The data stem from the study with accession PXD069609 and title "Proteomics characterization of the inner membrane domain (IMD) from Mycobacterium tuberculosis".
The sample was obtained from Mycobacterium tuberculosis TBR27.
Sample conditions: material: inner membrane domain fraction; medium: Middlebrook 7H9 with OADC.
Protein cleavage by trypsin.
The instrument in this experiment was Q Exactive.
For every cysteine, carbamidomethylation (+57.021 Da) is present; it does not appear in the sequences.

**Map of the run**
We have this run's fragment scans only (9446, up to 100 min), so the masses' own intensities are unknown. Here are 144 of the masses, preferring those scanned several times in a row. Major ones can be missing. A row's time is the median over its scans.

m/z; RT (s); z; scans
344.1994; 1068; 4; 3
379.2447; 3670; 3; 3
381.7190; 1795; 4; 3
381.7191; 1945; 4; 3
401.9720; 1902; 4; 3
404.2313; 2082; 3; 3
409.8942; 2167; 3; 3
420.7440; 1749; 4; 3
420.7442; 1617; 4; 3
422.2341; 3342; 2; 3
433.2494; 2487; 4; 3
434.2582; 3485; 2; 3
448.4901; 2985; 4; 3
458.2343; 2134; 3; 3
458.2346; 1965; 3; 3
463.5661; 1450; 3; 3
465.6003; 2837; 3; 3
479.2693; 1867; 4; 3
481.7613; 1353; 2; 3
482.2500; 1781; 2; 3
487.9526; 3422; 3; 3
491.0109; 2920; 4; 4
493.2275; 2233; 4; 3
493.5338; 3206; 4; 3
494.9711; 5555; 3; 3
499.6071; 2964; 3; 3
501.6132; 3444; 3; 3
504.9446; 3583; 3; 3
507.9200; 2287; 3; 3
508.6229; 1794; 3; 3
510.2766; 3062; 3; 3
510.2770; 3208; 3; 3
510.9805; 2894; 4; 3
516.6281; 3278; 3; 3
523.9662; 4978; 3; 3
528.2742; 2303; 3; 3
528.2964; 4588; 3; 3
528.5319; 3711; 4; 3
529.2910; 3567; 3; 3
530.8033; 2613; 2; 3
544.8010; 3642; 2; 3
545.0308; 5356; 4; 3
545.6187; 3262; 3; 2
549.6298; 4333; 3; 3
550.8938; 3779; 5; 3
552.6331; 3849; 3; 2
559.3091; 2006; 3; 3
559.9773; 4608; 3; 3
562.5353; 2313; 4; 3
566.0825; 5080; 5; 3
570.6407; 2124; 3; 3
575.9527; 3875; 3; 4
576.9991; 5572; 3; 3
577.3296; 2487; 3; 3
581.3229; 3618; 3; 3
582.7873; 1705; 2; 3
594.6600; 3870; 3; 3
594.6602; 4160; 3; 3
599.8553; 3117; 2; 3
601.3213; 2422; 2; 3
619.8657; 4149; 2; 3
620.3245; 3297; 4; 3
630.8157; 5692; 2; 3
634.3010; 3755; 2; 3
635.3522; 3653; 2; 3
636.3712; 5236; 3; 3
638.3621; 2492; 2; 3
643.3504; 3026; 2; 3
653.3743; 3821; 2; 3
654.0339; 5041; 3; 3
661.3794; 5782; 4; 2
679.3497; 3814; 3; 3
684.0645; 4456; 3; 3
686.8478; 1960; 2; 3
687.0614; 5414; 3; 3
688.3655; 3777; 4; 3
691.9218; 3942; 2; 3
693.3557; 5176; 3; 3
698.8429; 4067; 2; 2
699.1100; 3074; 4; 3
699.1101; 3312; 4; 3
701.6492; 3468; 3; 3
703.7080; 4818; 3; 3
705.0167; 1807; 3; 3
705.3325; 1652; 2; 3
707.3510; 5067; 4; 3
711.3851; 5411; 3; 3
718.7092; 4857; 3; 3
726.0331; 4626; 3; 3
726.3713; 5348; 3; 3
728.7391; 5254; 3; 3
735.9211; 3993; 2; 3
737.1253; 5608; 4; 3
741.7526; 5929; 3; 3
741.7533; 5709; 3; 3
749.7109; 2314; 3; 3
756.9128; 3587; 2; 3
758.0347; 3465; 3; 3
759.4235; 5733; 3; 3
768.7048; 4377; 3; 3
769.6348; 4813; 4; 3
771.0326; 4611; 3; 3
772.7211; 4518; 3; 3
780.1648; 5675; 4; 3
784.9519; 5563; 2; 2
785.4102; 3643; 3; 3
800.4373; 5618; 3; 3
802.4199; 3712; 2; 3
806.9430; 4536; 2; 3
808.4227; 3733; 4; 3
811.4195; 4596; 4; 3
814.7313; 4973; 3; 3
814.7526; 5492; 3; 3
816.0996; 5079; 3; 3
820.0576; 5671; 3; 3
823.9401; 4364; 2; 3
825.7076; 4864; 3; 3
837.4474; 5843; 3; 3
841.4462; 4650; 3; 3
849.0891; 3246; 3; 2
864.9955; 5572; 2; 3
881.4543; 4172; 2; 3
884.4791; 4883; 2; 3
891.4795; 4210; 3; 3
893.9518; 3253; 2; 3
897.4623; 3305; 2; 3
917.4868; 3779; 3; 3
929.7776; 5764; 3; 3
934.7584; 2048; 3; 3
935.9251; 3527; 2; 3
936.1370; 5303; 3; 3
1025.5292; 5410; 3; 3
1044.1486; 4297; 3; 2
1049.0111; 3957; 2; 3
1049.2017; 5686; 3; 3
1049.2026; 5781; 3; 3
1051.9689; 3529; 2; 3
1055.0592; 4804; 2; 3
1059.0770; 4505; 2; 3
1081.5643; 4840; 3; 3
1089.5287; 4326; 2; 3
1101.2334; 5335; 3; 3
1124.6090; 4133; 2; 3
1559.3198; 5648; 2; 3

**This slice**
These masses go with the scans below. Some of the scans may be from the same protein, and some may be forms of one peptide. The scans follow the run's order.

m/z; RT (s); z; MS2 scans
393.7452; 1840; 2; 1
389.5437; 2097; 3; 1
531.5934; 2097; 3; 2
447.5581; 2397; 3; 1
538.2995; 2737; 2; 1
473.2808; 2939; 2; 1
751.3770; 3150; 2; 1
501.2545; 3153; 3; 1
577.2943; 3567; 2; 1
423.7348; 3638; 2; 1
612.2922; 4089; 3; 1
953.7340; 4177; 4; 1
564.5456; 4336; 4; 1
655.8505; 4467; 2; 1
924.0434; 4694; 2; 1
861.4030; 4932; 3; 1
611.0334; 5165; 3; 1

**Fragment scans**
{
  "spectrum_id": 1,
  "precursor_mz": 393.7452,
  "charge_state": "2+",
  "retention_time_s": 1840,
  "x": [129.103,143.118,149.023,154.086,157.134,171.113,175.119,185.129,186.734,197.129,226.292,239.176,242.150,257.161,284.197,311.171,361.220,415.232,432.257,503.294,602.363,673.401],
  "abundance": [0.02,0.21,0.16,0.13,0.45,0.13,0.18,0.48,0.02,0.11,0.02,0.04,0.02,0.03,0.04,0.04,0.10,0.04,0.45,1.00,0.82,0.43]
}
Peak labels:
175.12  y1 +R
361.22  y3 +SV
432.26  y4 +A
503.29  y5 +A
602.36  y6 +V
673.40  y7 +A
185.13  b2 +LA
284.20  b3 +V
257.16  y2-NH3
415.23  y4-NH3
157.13  a2
143.12  internal AV-CO
171.11  internal AV
242.15  internal AVA
Suggested sequence: LAVAASVR
Match confidence: confident, 99%

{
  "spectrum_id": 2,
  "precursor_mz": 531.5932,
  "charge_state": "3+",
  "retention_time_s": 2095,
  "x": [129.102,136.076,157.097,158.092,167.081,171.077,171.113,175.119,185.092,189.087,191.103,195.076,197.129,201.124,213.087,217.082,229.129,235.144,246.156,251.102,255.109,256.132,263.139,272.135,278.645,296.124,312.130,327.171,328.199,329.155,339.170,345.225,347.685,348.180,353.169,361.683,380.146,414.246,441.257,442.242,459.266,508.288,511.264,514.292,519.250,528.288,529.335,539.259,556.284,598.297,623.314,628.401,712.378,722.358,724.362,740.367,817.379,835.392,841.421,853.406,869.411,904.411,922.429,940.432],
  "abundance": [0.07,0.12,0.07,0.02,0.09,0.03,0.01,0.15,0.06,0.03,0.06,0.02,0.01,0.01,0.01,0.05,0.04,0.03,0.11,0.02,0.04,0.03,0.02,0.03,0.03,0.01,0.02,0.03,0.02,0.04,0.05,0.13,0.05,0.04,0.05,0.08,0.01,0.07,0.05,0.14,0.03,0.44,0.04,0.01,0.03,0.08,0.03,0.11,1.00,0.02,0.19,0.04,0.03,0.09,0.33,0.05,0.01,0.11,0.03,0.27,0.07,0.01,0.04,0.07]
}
Peak labels:
175.12  y1 +R
246.16  y2 +A
345.23  y3 +V
508.29  y4 +Y
623.31  y5 +D
724.36  y6 +T
853.41  y7 +E
940.43  y8 +S
519.25  y9++ +P
272.14  b2 +DR
329.16  b3 +G
442.24  b4 +L
556.28  b5 +N
278.65  b5++
327.17  b6++ +P
740.37  b7 +S
869.41  b8 +E
158.09  y1-NH3
229.13  y2-NH3
328.20  y3-NH3
835.39  y7-H2O
922.43  y8-H2O
255.11  b2-NH3
312.13  b3-NH3
539.26  b5-NH3
722.36  b7-H2O
361.68  b7-H2O++
414.25  a4
528.29  a5
712.38  a7
841.42  a8
157.10  internal PS-CO
167.08  internal PS-H2O
171.11  internal GL
185.09  internal PS
189.09  internal SE-CO
217.08  internal SE
235.14  internal YV-CO
263.14  internal YV
380.15  internal TDY
441.26  internal RGLN
136.08  Imm-Y
Suggested sequence: DRGLNPSETDYVAR
Match confidence: confident, 99%

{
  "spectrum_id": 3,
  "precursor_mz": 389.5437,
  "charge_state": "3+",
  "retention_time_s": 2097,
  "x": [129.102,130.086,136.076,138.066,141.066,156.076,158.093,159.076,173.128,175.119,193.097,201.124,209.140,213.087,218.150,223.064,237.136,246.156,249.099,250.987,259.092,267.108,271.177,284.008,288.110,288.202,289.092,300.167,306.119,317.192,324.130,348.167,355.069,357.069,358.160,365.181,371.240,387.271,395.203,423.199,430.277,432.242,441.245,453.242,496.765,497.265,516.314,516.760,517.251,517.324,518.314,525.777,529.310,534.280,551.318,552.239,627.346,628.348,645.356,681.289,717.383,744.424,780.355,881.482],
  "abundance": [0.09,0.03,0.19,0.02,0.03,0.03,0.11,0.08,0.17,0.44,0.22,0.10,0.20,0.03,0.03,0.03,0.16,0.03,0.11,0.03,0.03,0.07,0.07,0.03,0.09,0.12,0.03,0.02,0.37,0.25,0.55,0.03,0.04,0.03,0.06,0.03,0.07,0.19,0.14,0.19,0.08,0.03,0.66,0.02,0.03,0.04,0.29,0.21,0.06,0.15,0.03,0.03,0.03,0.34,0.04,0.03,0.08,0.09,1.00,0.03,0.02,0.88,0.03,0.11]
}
Peak labels:
175.12  y1 +R
288.20  y2 +L
387.27  y3 +V
516.31  y4 +E
645.36  y5 +E
744.42  y6 +V
881.48  y7 +H
441.25  y7++
534.28  y9++ +GE
423.20  b4
780.36  b7 +VEE
158.09  y1-NH3
271.18  y2-NH3
627.35  y5-H2O
432.24  y7-H2O++
129.10  a2
395.20  a4
209.14  internal HV-CO
237.14  internal HV
249.10  internal EH-H2O
259.09  internal EE
267.11  internal EH
306.12  internal GEH-H2O
324.13  internal GEH
358.16  internal VEE
517.32  y4 isotope
Suggested sequence: VGEHVEEVLR
Match confidence: confident, 99%

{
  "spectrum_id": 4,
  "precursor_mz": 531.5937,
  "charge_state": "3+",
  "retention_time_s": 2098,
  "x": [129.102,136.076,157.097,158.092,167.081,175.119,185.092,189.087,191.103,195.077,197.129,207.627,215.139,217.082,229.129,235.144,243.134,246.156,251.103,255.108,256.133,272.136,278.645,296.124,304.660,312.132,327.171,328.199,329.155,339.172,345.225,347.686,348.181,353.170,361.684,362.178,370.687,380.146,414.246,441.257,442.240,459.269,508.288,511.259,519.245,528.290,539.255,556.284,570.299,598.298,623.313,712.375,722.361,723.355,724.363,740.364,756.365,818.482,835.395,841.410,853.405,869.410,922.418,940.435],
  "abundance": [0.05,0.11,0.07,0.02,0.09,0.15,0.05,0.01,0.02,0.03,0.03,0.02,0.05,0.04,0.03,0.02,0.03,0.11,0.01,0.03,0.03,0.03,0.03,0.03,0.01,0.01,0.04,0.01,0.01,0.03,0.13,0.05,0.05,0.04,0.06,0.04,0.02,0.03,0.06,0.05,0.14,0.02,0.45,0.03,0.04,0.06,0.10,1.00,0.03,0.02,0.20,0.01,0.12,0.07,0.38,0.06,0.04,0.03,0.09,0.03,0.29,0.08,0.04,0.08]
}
The same precursor as scan 2 and at about the same time. Recurring here: scan 2's y2, y3, y4, y5, y6, y7, y8 and y9++.
Peak labels:
175.12  y1 +R
246.16  y2 +A
345.23  y3 +V
508.29  y4 +Y
623.31  y5 +D
724.36  y6 +T
853.41  y7 +E
940.44  y8 +S
519.25  y9++ +P
272.14  b2 +DR
329.16  b3 +G
442.24  b4 +L
556.28  b5 +N
278.65  b5++
327.17  b6++ +P
740.36  b7 +S
370.69  b7++
869.41  b8 +E
158.09  y1-NH3
229.13  y2-NH3
328.20  y3-NH3
835.40  y7-H2O
922.42  y8-H2O
255.11  b2-NH3
312.13  b3-NH3
539.26  b5-NH3
722.36  b7-H2O
361.68  b7-H2O++
362.18  b7-NH3++
414.25  a4
528.29  a5
712.38  a7
841.41  a8
157.10  internal PS-CO
167.08  internal PS-H2O
185.09  internal PS
189.09  internal SE-CO
217.08  internal SE
380.15  internal TDY
441.26  internal RGLN
136.08  Imm-Y
723.36  b7-H2O isotope
Suggested sequence: DRGLNPSETDYVAR
Match confidence: confident, 99%

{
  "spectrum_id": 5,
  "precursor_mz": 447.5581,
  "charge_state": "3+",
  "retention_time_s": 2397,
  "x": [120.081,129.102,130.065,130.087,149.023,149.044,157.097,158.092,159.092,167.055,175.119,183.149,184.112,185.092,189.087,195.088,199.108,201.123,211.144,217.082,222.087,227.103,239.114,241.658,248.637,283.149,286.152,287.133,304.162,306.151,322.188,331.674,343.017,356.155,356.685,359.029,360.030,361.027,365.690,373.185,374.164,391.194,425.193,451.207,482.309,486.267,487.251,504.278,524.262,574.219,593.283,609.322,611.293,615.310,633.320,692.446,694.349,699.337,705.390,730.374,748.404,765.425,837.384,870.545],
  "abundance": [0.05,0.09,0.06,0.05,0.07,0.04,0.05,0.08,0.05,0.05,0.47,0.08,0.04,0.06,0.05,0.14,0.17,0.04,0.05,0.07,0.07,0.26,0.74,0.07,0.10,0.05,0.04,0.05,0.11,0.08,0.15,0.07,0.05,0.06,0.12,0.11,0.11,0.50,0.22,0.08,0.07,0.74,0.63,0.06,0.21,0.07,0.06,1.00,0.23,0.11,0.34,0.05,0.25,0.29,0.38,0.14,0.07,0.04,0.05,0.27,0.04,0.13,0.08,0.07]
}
Peak labels:
175.12  y1 +R
304.16  y2 +E
391.19  y3 +S
504.28  y4 +L
633.32  y5 +E
730.37  y6 +P
365.69  y6++
239.11  b2 +TH
425.19  b3 +W
524.26  b4 +V
611.29  b5 +S
306.15  b5++
837.38  b7 +PE
158.09  y1-NH3
286.15  y2-H2O
287.13  y2-NH3
373.19  y3-H2O
374.16  y3-NH3
486.27  y4-H2O
487.25  y4-NH3
615.31  y5-H2O
356.69  y6-H2O++
593.28  b5-H2O
157.10  internal SP-CO
185.09  internal SP
189.09  internal SE-CO
199.11  internal PE-CO
201.12  internal LS
217.08  internal SE
227.10  internal PE
159.09  Imm-W
Suggested sequence: THWVSPELSER
Match confidence: confident, 99%

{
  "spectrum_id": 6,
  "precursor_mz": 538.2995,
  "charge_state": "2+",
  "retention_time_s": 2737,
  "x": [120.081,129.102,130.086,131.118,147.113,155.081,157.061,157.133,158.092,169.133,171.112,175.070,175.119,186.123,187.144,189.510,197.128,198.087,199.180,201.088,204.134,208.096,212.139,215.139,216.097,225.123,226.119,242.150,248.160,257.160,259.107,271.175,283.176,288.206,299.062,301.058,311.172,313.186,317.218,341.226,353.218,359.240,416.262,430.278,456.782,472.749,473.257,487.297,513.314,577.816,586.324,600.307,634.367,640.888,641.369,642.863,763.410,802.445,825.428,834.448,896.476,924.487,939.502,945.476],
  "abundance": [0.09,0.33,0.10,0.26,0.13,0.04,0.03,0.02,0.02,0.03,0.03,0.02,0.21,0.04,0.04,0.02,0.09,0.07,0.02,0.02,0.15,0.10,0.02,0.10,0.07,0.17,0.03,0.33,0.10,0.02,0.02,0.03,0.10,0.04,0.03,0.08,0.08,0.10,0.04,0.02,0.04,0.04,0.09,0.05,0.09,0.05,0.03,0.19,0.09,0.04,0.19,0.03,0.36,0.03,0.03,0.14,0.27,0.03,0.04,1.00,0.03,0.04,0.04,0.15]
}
Peak labels:
175.12  y1 +R
288.21  y2 +I
359.24  y3 +A
430.28  y4 +A
487.30  y5 +G
634.37  y6 +F
763.41  y7 +E
834.45  y8 +A
242.15  b2 +LQ
313.19  b3 +A
158.09  y1-NH3
271.18  y2-NH3
341.23  y3-H2O
945.48  y9-NH3
472.75  y9-H2O++
225.12  b2-NH3
201.09  internal AE
120.08  Imm-F
473.26  y9-H2O++ isotope
Suggested sequence: LQAEFGAAIR
Match confidence: confident, 99%

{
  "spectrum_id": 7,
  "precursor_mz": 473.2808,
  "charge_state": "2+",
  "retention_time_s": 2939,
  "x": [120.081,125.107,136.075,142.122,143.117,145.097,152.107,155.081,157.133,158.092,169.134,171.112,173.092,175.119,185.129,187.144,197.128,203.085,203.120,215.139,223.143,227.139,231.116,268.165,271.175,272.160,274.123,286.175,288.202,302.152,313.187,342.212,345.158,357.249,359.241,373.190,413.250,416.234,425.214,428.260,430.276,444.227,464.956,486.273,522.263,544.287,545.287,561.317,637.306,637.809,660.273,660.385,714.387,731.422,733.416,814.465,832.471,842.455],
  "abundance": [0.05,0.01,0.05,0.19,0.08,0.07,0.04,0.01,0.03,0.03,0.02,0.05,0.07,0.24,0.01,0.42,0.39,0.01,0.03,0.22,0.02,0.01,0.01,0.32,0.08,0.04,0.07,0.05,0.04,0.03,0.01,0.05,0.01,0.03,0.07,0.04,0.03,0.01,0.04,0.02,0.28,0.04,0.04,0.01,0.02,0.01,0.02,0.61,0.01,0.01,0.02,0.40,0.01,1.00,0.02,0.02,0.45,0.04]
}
Peak labels:
175.12  y1 +R
288.20  y2 +L
359.24  y3 +A
430.28  y4 +A
561.32  y5 +M
660.39  y6 +V
731.42  y7 +A
832.47  y8 +T
215.14  b2 +IT
286.18  b3 +A
158.09  y1-NH3
271.18  y2-NH3
342.21  y3-NH3
413.25  y4-NH3
544.29  y5-NH3
814.47  y8-H2O
197.13  b2-H2O
268.17  b3-H2O
187.14  a2
143.12  internal AV-CO
145.10  internal TA-CO
155.08  internal TA-H2O
157.13  internal AL-CO
171.11  internal AV
173.09  internal TA
185.13  internal AL
203.09  internal MA
203.12  internal VM-CO
231.12  internal VM
272.16  internal TAV
274.12  internal MAA
302.15  internal AVM
373.19  internal AVMA
Suggested sequence: ITAVMAALR
Match confidence: confident, 99%

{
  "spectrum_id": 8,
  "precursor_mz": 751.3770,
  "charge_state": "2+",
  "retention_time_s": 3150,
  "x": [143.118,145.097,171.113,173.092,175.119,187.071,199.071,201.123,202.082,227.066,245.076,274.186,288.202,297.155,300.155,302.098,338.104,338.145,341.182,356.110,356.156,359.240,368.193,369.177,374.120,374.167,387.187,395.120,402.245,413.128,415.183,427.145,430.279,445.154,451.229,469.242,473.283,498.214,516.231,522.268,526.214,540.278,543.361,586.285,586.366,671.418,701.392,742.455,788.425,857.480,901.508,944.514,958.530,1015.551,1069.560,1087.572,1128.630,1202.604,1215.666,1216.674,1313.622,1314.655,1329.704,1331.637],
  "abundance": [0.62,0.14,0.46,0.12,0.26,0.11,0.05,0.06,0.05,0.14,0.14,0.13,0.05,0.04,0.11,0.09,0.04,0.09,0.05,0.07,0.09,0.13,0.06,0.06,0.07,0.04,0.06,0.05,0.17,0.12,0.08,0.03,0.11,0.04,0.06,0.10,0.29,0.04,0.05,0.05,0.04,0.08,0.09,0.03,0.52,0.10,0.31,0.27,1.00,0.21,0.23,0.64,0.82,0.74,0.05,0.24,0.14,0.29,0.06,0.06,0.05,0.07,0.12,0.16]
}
Peak labels:
175.12  y1 +R
274.19  y2 +V
402.25  y3 +Q
473.28  y4 +A
586.37  y5 +L
701.39  y6 +D
788.43  y7 +S
901.51  y8 +L
958.53  y9 +G
1087.57  y10 +E
1202.60  y11 +D
1331.64  y12 +E
171.11  b2 +AV
300.16  b3 +E
415.18  b4 +D
1069.56  y10-H2O
1313.62  y12-H2O
526.21  b5-H2O
143.12  a2
387.19  a4
187.07  internal EG
201.12  internal LS
227.07  internal ED-H2O
245.08  internal ED
302.10  internal DEG
356.11  internal EDE-H2O
374.12  internal EDE
Suggested sequence: AVEDEGLSDLAQVR
Match confidence: confident, 99%

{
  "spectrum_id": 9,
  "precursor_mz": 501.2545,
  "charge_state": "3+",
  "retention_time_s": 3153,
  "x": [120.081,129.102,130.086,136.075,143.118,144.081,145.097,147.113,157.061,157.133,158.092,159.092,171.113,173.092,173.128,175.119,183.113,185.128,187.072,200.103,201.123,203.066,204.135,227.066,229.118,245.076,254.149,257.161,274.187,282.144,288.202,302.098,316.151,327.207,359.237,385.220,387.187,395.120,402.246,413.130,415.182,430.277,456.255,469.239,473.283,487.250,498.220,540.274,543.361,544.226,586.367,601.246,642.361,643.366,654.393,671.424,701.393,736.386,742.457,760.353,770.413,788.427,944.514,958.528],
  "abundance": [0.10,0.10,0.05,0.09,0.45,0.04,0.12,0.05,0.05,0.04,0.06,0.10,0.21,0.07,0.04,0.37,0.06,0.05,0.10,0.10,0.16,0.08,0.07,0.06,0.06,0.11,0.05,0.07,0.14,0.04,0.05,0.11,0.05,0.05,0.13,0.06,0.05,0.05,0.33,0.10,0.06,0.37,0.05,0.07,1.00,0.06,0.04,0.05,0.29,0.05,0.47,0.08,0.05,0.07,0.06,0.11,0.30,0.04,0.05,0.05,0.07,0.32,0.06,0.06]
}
The same neutral mass as scan 8, in a different charge state and at about the same time. The peaks in common include scan 8's y1, y2, y3, y4, y5, y6, y7 and y9.
Peak labels:
175.12  y1 +R
274.19  y2 +V
402.25  y3 +Q
473.28  y4 +A
586.37  y5 +L
701.39  y6 +D
788.43  y7 +S
958.53  y9 +GL
171.11  b2 +AV
415.18  b4 +ED
544.23  b5 +E
601.25  b6 +G
158.09  y1-NH3
257.16  y2-NH3
385.22  y3-NH3
456.26  y4-NH3
770.41  y7-H2O
282.14  b3-H2O
143.12  a2
387.19  a4
157.13  internal LA-CO
173.13  internal LS-CO
183.11  internal LS-H2O
185.13  internal LA
187.07  internal EG
200.10  internal AQ
201.12  internal LS
203.07  internal SD
227.07  internal ED-H2O
229.12  internal VE
245.08  internal ED
302.10  internal DEG
316.15  internal LSD
Suggested sequence: AVEDEGLSDLAQVR
Match confidence: confident, 99%
Likely interfering peptide: TAGGSLASDAQLAALR (3+), giving b2 173.09, y2 288.20, y3 359.24, y4 430.28, b6 487.25, y5 543.36, y6 671.42, y7 742.46, b9 760.35, y9 944.51

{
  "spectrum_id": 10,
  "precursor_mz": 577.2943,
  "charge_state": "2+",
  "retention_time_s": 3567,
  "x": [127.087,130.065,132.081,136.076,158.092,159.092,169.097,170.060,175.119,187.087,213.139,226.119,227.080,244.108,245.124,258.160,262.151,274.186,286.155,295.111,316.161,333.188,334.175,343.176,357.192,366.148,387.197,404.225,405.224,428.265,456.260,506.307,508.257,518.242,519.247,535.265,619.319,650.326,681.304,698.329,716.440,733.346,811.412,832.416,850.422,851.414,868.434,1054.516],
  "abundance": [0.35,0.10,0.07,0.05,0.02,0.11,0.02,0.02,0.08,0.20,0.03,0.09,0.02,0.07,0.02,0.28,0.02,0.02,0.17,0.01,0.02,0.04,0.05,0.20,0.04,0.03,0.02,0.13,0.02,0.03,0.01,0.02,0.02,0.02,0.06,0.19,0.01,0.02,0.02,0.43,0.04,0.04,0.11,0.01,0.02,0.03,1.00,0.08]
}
Peak labels:
175.12  y1 +R
262.15  y2 +S
333.19  y3 +A
404.23  y4 +A
535.27  y5 +M
698.33  y6 +Y
811.41  y7 +L
868.43  y8 +G
1054.52  y9 +W
286.16  b2 +VW
343.18  b3 +G
456.26  b4 +L
619.32  b5 +Y
158.09  y1-NH3
245.12  y2-NH3
316.16  y3-NH3
387.20  y4-NH3
518.24  y5-NH3
681.30  y6-NH3
850.42  y8-H2O
851.41  y8-NH3
519.25  y9-NH3++
258.16  a2
428.27  a4
244.11  internal WG
295.11  internal YM
334.18  internal GLY
357.19  internal WGL
366.15  internal YMA
136.08  Imm-Y
159.09  Imm-W
405.22  y4 isotope
Suggested sequence: VWGLYMAASR
Match confidence: confident, 99%

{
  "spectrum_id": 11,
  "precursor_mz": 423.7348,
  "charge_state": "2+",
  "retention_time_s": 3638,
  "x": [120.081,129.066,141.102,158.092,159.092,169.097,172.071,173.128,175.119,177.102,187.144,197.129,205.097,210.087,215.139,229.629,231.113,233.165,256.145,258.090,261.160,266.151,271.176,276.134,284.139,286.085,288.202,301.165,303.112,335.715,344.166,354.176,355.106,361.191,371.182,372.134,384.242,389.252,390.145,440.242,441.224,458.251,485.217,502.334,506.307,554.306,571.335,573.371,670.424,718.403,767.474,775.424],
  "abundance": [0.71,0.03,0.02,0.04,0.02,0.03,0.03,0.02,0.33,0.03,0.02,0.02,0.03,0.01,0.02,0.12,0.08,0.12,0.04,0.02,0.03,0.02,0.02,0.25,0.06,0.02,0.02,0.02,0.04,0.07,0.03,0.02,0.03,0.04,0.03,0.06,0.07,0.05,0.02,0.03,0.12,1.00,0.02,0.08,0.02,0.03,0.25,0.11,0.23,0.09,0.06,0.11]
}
Peak labels:
175.12  y1 +R
458.25  y3 +PW
571.34  y4 +L
718.40  y5 +F
775.42  y6 +G
129.07  b2 +AG
276.13  b3 +F
158.09  y1-NH3
440.24  y3-H2O
441.22  y3-NH3
554.31  y4-NH3
177.10  internal GF-CO
205.10  internal GF
233.17  internal FL-CO
256.15  internal PW-CO
261.16  internal FL
284.14  internal PW
120.08  Imm-F
159.09  Imm-W
Suggested sequence: AGFLPWR
Match confidence: confident, 99%
Likely interfering peptide: NGMSIPPALTLR (3+), giving b2 172.07, y2 288.20, b3 303.11, y3 389.25, b4 390.15, y4 502.33, y5 573.37, y6 670.42, y7 767.47

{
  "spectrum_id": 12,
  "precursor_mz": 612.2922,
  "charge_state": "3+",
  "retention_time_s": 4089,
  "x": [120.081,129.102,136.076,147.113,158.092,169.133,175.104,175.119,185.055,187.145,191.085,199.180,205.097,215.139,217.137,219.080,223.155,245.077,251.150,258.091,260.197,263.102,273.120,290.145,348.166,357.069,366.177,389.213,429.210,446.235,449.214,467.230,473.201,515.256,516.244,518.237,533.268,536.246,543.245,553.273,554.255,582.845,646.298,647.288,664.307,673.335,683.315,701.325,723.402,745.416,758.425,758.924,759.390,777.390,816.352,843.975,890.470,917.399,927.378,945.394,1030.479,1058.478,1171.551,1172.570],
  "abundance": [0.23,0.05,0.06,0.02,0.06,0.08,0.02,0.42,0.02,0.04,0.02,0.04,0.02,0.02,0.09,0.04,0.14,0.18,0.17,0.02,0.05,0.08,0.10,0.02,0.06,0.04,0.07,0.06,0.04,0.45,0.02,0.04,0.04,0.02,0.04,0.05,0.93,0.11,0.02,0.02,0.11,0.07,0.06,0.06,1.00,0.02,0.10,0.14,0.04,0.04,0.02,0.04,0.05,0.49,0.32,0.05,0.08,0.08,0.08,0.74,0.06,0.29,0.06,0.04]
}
Peak labels:
175.12  y1 +R
290.15  y2 +D
389.21  y3 +V
446.24  y4 +G
533.27  y5 +S
664.31  y6 +M
777.39  y7 +L
890.47  y8 +L
251.15  b2 +HI
366.18  b3 +D
554.26  b5 +TS
701.33  b6 +F
816.35  b7 +D
945.39  b8 +E
473.20  b8++
1058.48  b9 +L
1171.55  b10 +L
158.09  y1-NH3
273.12  y2-NH3
429.21  y4-NH3
515.26  y5-H2O
516.24  y5-NH3
646.30  y6-H2O
348.17  b3-H2O
449.21  b4-H2O
536.25  b5-H2O
683.32  b6-H2O
927.38  b8-H2O
223.16  a2
673.34  a6
917.40  a8
1030.48  a9
191.09  internal MS-CO
219.08  internal MS
245.08  internal DE
263.10  internal FD
120.08  Imm-F
1172.57  b10 isotope
Suggested sequence: HIDTSFDELLMSGVDR
Match confidence: confident, 99%

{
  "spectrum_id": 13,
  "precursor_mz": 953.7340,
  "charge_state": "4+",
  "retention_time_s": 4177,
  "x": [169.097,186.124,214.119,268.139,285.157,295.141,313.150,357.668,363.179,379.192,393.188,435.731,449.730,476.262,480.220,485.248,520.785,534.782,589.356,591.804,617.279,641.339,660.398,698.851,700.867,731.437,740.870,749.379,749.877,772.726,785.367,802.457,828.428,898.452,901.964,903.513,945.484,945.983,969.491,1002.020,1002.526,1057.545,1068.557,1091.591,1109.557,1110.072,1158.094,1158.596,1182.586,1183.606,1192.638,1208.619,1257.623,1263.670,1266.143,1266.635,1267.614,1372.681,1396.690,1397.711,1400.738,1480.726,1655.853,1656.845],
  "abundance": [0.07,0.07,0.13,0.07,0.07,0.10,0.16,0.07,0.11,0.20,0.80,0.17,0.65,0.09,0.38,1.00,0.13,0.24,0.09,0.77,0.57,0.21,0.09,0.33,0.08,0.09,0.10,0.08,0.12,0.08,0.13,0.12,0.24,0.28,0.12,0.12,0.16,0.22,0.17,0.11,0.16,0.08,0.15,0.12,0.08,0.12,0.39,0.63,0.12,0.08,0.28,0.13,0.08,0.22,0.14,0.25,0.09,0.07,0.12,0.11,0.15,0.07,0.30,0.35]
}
Peak labels:
363.18  y3 +MGR
476.26  y4 +L
589.36  y5 +L
802.46  y8 +AAA
903.51  y9 +T
1091.59  y11 +ST
1192.64  y12 +T
1263.67  y13 +A
1400.74  y14 +H
700.87  y14++
1655.85  y17 +PSA
828.43  y17++
901.96  y18++ +F
945.48  y19++ +S
1002.02  y20++ +L
1109.56  y22++ +SQ
1158.09  y23++ +P
1208.62  y24++ +T
1266.14  y25++ +D
1372.68  y27++ +NV
268.14  b2 +[Gln->pyro-Glu]-QR
480.22  b4 +PD
617.28  b5 +H
357.67  b6++ +P
785.37  b7 +A
393.19  b7++
898.45  b8 +I
449.73  b8++
969.49  b9 +A
485.25  b9++
1068.56  b10 +V
534.78  b10++
1182.59  b11 +N
591.80  b11++
641.34  b12++ +V
1396.69  b13 +D
698.85  b13++
749.38  b14++ +T
1057.55  y21-NH3++
1257.62  y25-NH3++
1480.73  b14-NH3
740.87  b14-NH3++
169.10  internal PA
186.12  internal VN-CO
214.12  internal VN
285.16  internal AVN
295.14  internal PSQ-H2O
313.15  internal PSQ
749.88  b14++ isotope
945.98  y19++ isotope
1002.53  y20++ isotope
1110.07  y22++ isotope
1158.60  y23++ isotope
1183.61  b11 isotope
1266.64  y25++ isotope
1397.71  b13 isotope
1656.85  y17 isotope
Suggested sequence: [Gln->pyro-Glu]-QRPDHPAIAVNVDTPSQLSFPSAHATSTTAAALLMGR
Match confidence: confident, 99%

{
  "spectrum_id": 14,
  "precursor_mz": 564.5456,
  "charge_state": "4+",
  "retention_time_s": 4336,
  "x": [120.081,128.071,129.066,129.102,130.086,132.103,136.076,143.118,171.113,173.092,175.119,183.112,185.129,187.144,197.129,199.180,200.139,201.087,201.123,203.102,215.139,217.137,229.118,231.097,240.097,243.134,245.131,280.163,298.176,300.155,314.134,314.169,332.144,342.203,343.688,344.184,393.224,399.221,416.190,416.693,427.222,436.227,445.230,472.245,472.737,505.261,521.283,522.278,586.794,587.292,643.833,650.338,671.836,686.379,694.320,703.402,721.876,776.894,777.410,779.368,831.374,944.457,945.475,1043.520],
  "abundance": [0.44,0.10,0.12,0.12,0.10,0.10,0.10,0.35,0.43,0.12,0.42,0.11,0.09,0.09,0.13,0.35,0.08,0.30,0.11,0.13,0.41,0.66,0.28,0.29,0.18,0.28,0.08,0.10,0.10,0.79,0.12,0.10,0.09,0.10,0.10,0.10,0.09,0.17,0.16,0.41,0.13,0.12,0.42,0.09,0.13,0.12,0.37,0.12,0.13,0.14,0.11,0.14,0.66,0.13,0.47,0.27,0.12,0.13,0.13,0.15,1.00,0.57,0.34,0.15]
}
Peak labels:
175.12  y1 +R
436.23  y3 +NF
694.32  y5 +EE
831.37  y6 +H
416.19  y6++
944.46  y7 +L
472.74  y7++
1043.52  y8 +V
522.28  y8++
586.79  y9++ +E
671.84  y11++ +GL
215.14  b2 +IT
445.23  b4 +TE
686.38  b6 +IQ
776.89  y13-NH3++
197.13  b2-H2O
298.18  b3-H2O
427.22  b4-H2O
187.14  a2
143.12  internal GL-CO
171.11  internal GL
201.12  internal EV-CO
203.10  internal TT
229.12  internal EV
231.10  internal TE
243.13  internal EI
300.16  internal GLE
314.13  internal TTE-H2O
332.14  internal TTE
342.20  internal LEV
344.18  internal TEI
399.22  internal VGLE
472.25  internal TEIQ
120.08  Imm-F
587.29  y9++ isotope
945.48  y7 isotope
Suggested sequence: ITTEIQQVGLEVLHEENFR
Match confidence: confident, 99%

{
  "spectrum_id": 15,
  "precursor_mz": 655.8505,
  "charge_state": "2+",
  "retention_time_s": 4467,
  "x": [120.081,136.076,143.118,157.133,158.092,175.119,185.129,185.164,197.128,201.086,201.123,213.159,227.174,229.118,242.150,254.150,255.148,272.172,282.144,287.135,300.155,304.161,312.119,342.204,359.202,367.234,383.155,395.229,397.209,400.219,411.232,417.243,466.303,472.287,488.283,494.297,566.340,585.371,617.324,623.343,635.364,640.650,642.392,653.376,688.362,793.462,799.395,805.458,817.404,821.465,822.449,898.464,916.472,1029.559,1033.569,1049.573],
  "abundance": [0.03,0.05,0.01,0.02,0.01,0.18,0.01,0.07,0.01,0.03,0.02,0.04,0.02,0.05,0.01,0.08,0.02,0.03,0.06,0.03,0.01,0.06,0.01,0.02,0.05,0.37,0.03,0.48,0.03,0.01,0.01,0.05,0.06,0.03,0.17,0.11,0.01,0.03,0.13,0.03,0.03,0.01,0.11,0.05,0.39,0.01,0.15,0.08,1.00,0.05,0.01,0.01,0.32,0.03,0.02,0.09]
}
Peak labels:
175.12  y1 +R
304.16  y2 +E
417.24  y3 +L
488.28  y4 +A
617.32  y5 +E
688.36  y6 +A
817.40  y7 +E
916.47  y8 +V
1029.56  y9 +L
282.14  b3 +[Gln->pyro-Glu]-QGI
395.23  b4 +L
494.30  b5 +V
623.34  b6 +E
158.09  y1-NH3
287.14  y2-NH3
400.22  y3-NH3
799.40  y7-H2O
898.46  y8-H2O
254.15  a3
367.23  a4
466.30  a5
157.13  internal AL-CO
185.13  internal AL
185.16  internal LV-CO
201.09  internal EA
201.12  internal VE-CO
213.16  internal LV
227.17  internal IL
229.12  internal VE
300.16  internal VEA
342.20  internal LVE
Suggested sequence: [Gln->pyro-Glu]-QGILVEAEALER
Match confidence: confident, 99%

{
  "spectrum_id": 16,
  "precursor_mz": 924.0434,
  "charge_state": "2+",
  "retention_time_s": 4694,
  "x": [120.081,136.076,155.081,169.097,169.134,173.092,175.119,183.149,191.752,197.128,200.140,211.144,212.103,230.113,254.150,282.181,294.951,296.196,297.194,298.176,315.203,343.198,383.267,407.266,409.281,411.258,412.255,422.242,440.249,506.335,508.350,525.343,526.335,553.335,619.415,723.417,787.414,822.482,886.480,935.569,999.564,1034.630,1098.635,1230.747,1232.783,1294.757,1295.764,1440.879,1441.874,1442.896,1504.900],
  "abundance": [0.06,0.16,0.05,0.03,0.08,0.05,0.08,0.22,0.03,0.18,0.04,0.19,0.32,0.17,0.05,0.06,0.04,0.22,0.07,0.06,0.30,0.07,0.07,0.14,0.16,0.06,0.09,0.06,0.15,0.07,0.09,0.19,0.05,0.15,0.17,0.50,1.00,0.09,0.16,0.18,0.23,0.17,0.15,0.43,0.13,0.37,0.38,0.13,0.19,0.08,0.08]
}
Peak labels:
175.12  y1 +R
787.41  y7
886.48  y8 +V
999.56  y9 +L
1098.64  y10 +V
1294.76  y12 +PV
1504.90  y14 +PL
173.09  b2 +AT
230.11  b3 +G
343.20  b4 +L
440.25  b5 +P
553.34  b6 +L
723.42  y7-CH4SO
822.48  y8-CH4SO
935.57  y9-CH4SO
1034.63  y10-CH4SO
1230.75  y12-CH4SO
1440.88  y14-CH4SO
155.08  b2-H2O
212.10  b3-H2O
422.24  b5-H2O
315.20  a4
412.26  a5
525.34  a6
296.20  internal PVV
407.27  internal PLPV
409.28  internal LPVV
506.34  internal PLPVV
508.35  internal PVVLV
619.42  internal PLPVVL
1295.76  y12 isotope
1441.87  y14-CH4SO isotope
1442.90  y14-CH4SO 2nd isotope
Suggested sequence: ATGLPLPVVLVPPM[Oxidation]ALSR
Match confidence: confident, 99%

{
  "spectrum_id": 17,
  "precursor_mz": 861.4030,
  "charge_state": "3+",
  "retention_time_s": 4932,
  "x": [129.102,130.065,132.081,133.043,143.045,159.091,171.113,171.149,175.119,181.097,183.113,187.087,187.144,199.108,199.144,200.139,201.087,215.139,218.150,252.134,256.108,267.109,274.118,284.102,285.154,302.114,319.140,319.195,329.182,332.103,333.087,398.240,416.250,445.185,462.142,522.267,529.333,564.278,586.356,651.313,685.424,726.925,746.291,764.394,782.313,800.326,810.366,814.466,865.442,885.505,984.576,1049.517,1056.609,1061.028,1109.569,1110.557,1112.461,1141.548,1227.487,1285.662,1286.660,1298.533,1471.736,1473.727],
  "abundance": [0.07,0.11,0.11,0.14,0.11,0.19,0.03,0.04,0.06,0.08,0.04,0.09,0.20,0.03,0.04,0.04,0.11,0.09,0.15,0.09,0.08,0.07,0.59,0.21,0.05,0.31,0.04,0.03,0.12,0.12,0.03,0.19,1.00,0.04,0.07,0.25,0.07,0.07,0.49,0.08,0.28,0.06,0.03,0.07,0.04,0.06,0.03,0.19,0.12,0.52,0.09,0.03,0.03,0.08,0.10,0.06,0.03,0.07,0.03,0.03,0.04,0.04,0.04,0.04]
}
Peak labels:
218.15  y2 +AK
319.20  y3 +T
416.25  y4 +P
529.33  y5 +L
586.36  y6 +G
685.42  y7 +V
814.47  y8 +E
885.51  y9 +A
984.58  y10 +V
1285.66  y13 +DDA
1471.74  y14 +W
1061.03  y20++
302.11  b2 +DW
462.14  b3 +C
746.29  b6 +GNL
129.10  y1-H2O
200.14  y2-H2O
398.24  y4-H2O
284.10  b2-H2O
274.12  a2
171.11  internal AV
181.10  internal PT-H2O
199.11  internal PT
201.09  internal AE
267.11  internal EH
285.15  internal GNL
332.10  internal CGN
445.19  internal CGNL
133.04  Imm-C(cam)
159.09  Imm-W
1286.66  y13 isotope
Suggested sequence: DWCGNLVEHWDDAVAEVGLPTAK
Match confidence: confident, 99%

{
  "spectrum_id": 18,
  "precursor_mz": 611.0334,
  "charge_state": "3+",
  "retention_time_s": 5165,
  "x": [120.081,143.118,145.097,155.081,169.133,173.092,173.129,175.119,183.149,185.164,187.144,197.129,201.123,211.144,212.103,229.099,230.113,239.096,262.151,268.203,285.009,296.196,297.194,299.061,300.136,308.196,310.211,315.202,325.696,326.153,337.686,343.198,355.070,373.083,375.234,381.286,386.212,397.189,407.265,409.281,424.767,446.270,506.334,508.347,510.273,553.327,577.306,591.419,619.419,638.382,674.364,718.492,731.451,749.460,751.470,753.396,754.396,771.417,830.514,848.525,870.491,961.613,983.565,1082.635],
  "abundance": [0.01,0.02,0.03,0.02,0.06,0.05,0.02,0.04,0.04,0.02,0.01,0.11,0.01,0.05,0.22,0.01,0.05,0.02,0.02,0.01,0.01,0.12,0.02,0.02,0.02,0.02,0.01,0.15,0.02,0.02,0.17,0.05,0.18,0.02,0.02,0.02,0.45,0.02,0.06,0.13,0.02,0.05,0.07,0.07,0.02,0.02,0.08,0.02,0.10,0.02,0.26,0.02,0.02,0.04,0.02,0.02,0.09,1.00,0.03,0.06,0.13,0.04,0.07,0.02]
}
Compared with scan 16, this peptide measures about 15.99 Da lighter. Recurring here: that scan's b2, b3, b4, b6 and y1. Moved by the same mass: scan 16's y7 to 771.42, y8 to 870.49, y9 to 983.57, y10 to 1082.64.
Peak labels:
175.12  y1 +R
262.15  y2 +S
375.23  y3 +L
446.27  y4 +A
577.31  y5 +M
674.36  y6 +P
337.69  y6++
771.42  y7 +P
386.21  y7++
870.49  y8 +V
983.57  y9 +L
1082.64  y10 +V
173.09  b2 +AT
230.11  b3 +G
343.20  b4 +L
553.33  b6 +PL
749.46  b8 +PV
848.53  b9 +V
961.61  b10 +L
753.40  y7-H2O
754.40  y7-NH3
155.08  b2-H2O
212.10  b3-H2O
731.45  b8-H2O
830.51  b9-H2O
145.10  a2
315.20  a4
169.13  internal PV-CO
173.13  internal LS-CO
183.15  internal LP-CO
197.13  internal PV
201.12  internal LS
211.14  internal LP
229.10  internal PM
296.20  internal PVV
300.14  internal PMA
308.20  internal PLP
310.21  internal LPV
326.15  internal PPM
397.19  internal PPMA
407.27  internal PLPV
409.28  internal LPVV
506.33  internal PLPVV
508.35  internal PVVLV
510.27  internal PPMAL
619.42  internal PLPVVL
297.19  internal PVV isotope
Suggested sequence: ATGLPLPVVLVPPMALSR
Match confidence: confident, 99%

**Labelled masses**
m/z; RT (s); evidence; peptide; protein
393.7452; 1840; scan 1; LAVAASVR; DUF2293 domain-containing protein (A0AB73YRW9)
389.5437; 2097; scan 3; VGEHVEEVLR; DUF2293 domain-containing protein (A0AB73YRW9)
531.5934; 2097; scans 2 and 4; DRGLNPSETDYVAR; DUF2293 domain-containing protein (A0AB73YRW9)
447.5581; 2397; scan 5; THWVSPELSER; DUF2293 domain-containing protein (A0AB73YRW9)
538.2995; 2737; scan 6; LQAEFGAAIR; DUF2293 domain-containing protein (A0AB73YRW9)
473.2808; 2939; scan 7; ITAVMAALR; DUF2293 domain-containing protein (A0AB73YRW9)
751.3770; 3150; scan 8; AVEDEGLSDLAQVR; Rv3720
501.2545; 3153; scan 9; AVEDEGLSDLAQVR; Rv3720
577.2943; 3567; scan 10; VWGLYMAASR; Rv3720
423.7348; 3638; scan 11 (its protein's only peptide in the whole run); AGFLPWR; DUF1298 domain-containing protein (A0ABD7H780) (rests on one peptide)
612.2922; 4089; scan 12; HIDTSFDELLMSGVDR; DUF2293 domain-containing protein (A0AB73YRW9)
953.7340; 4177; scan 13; [Gln->pyro-Glu]-QRPDHPAIAVNVDTPSQLSFPSAHATSTTAAALLMGR; Rv3807c
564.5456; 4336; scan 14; ITTEIQQVGLEVLHEENFR; Rv3720
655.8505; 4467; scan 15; [Gln->pyro-Glu]-QGILVEAEALER; DUF2293 domain-containing protein (A0AB73YRW9)
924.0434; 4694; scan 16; ATGLPLPVVLVPPM[Oxidation]ALSR; Rv3807c
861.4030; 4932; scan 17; DWCGNLVEHWDDAVAEVGLPTAK; Rv3720
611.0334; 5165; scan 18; ATGLPLPVVLVPPMALSR; Rv3807c

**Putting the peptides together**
- Scans 1, 2, 3, 4, 5, 6, 7, 12 and 15: 8 peptides of DUF2293 domain-containing protein (DSJ38_16225, A0AB73YRW9). These scans cover residues 63-71, 76-89, 112-122, 209-220, 250-259, 301-324 and 331-340 of its 347 residues.
- Scans 8, 9, 10, 14 and 17: 4 peptides of Probable fatty acid methyltransferase Rv3720 (Rv3720, O69687). These scans cover residues 239-252, 334-352 and 361-393 of its 427 residues.
- Scans 13, 16 and 18: 2 peptides of Decaprenylphosphoryl-5-phosphoribose phosphatase (Rv3807c, P9WI53). These scans cover residues 85-139 of its 177 residues.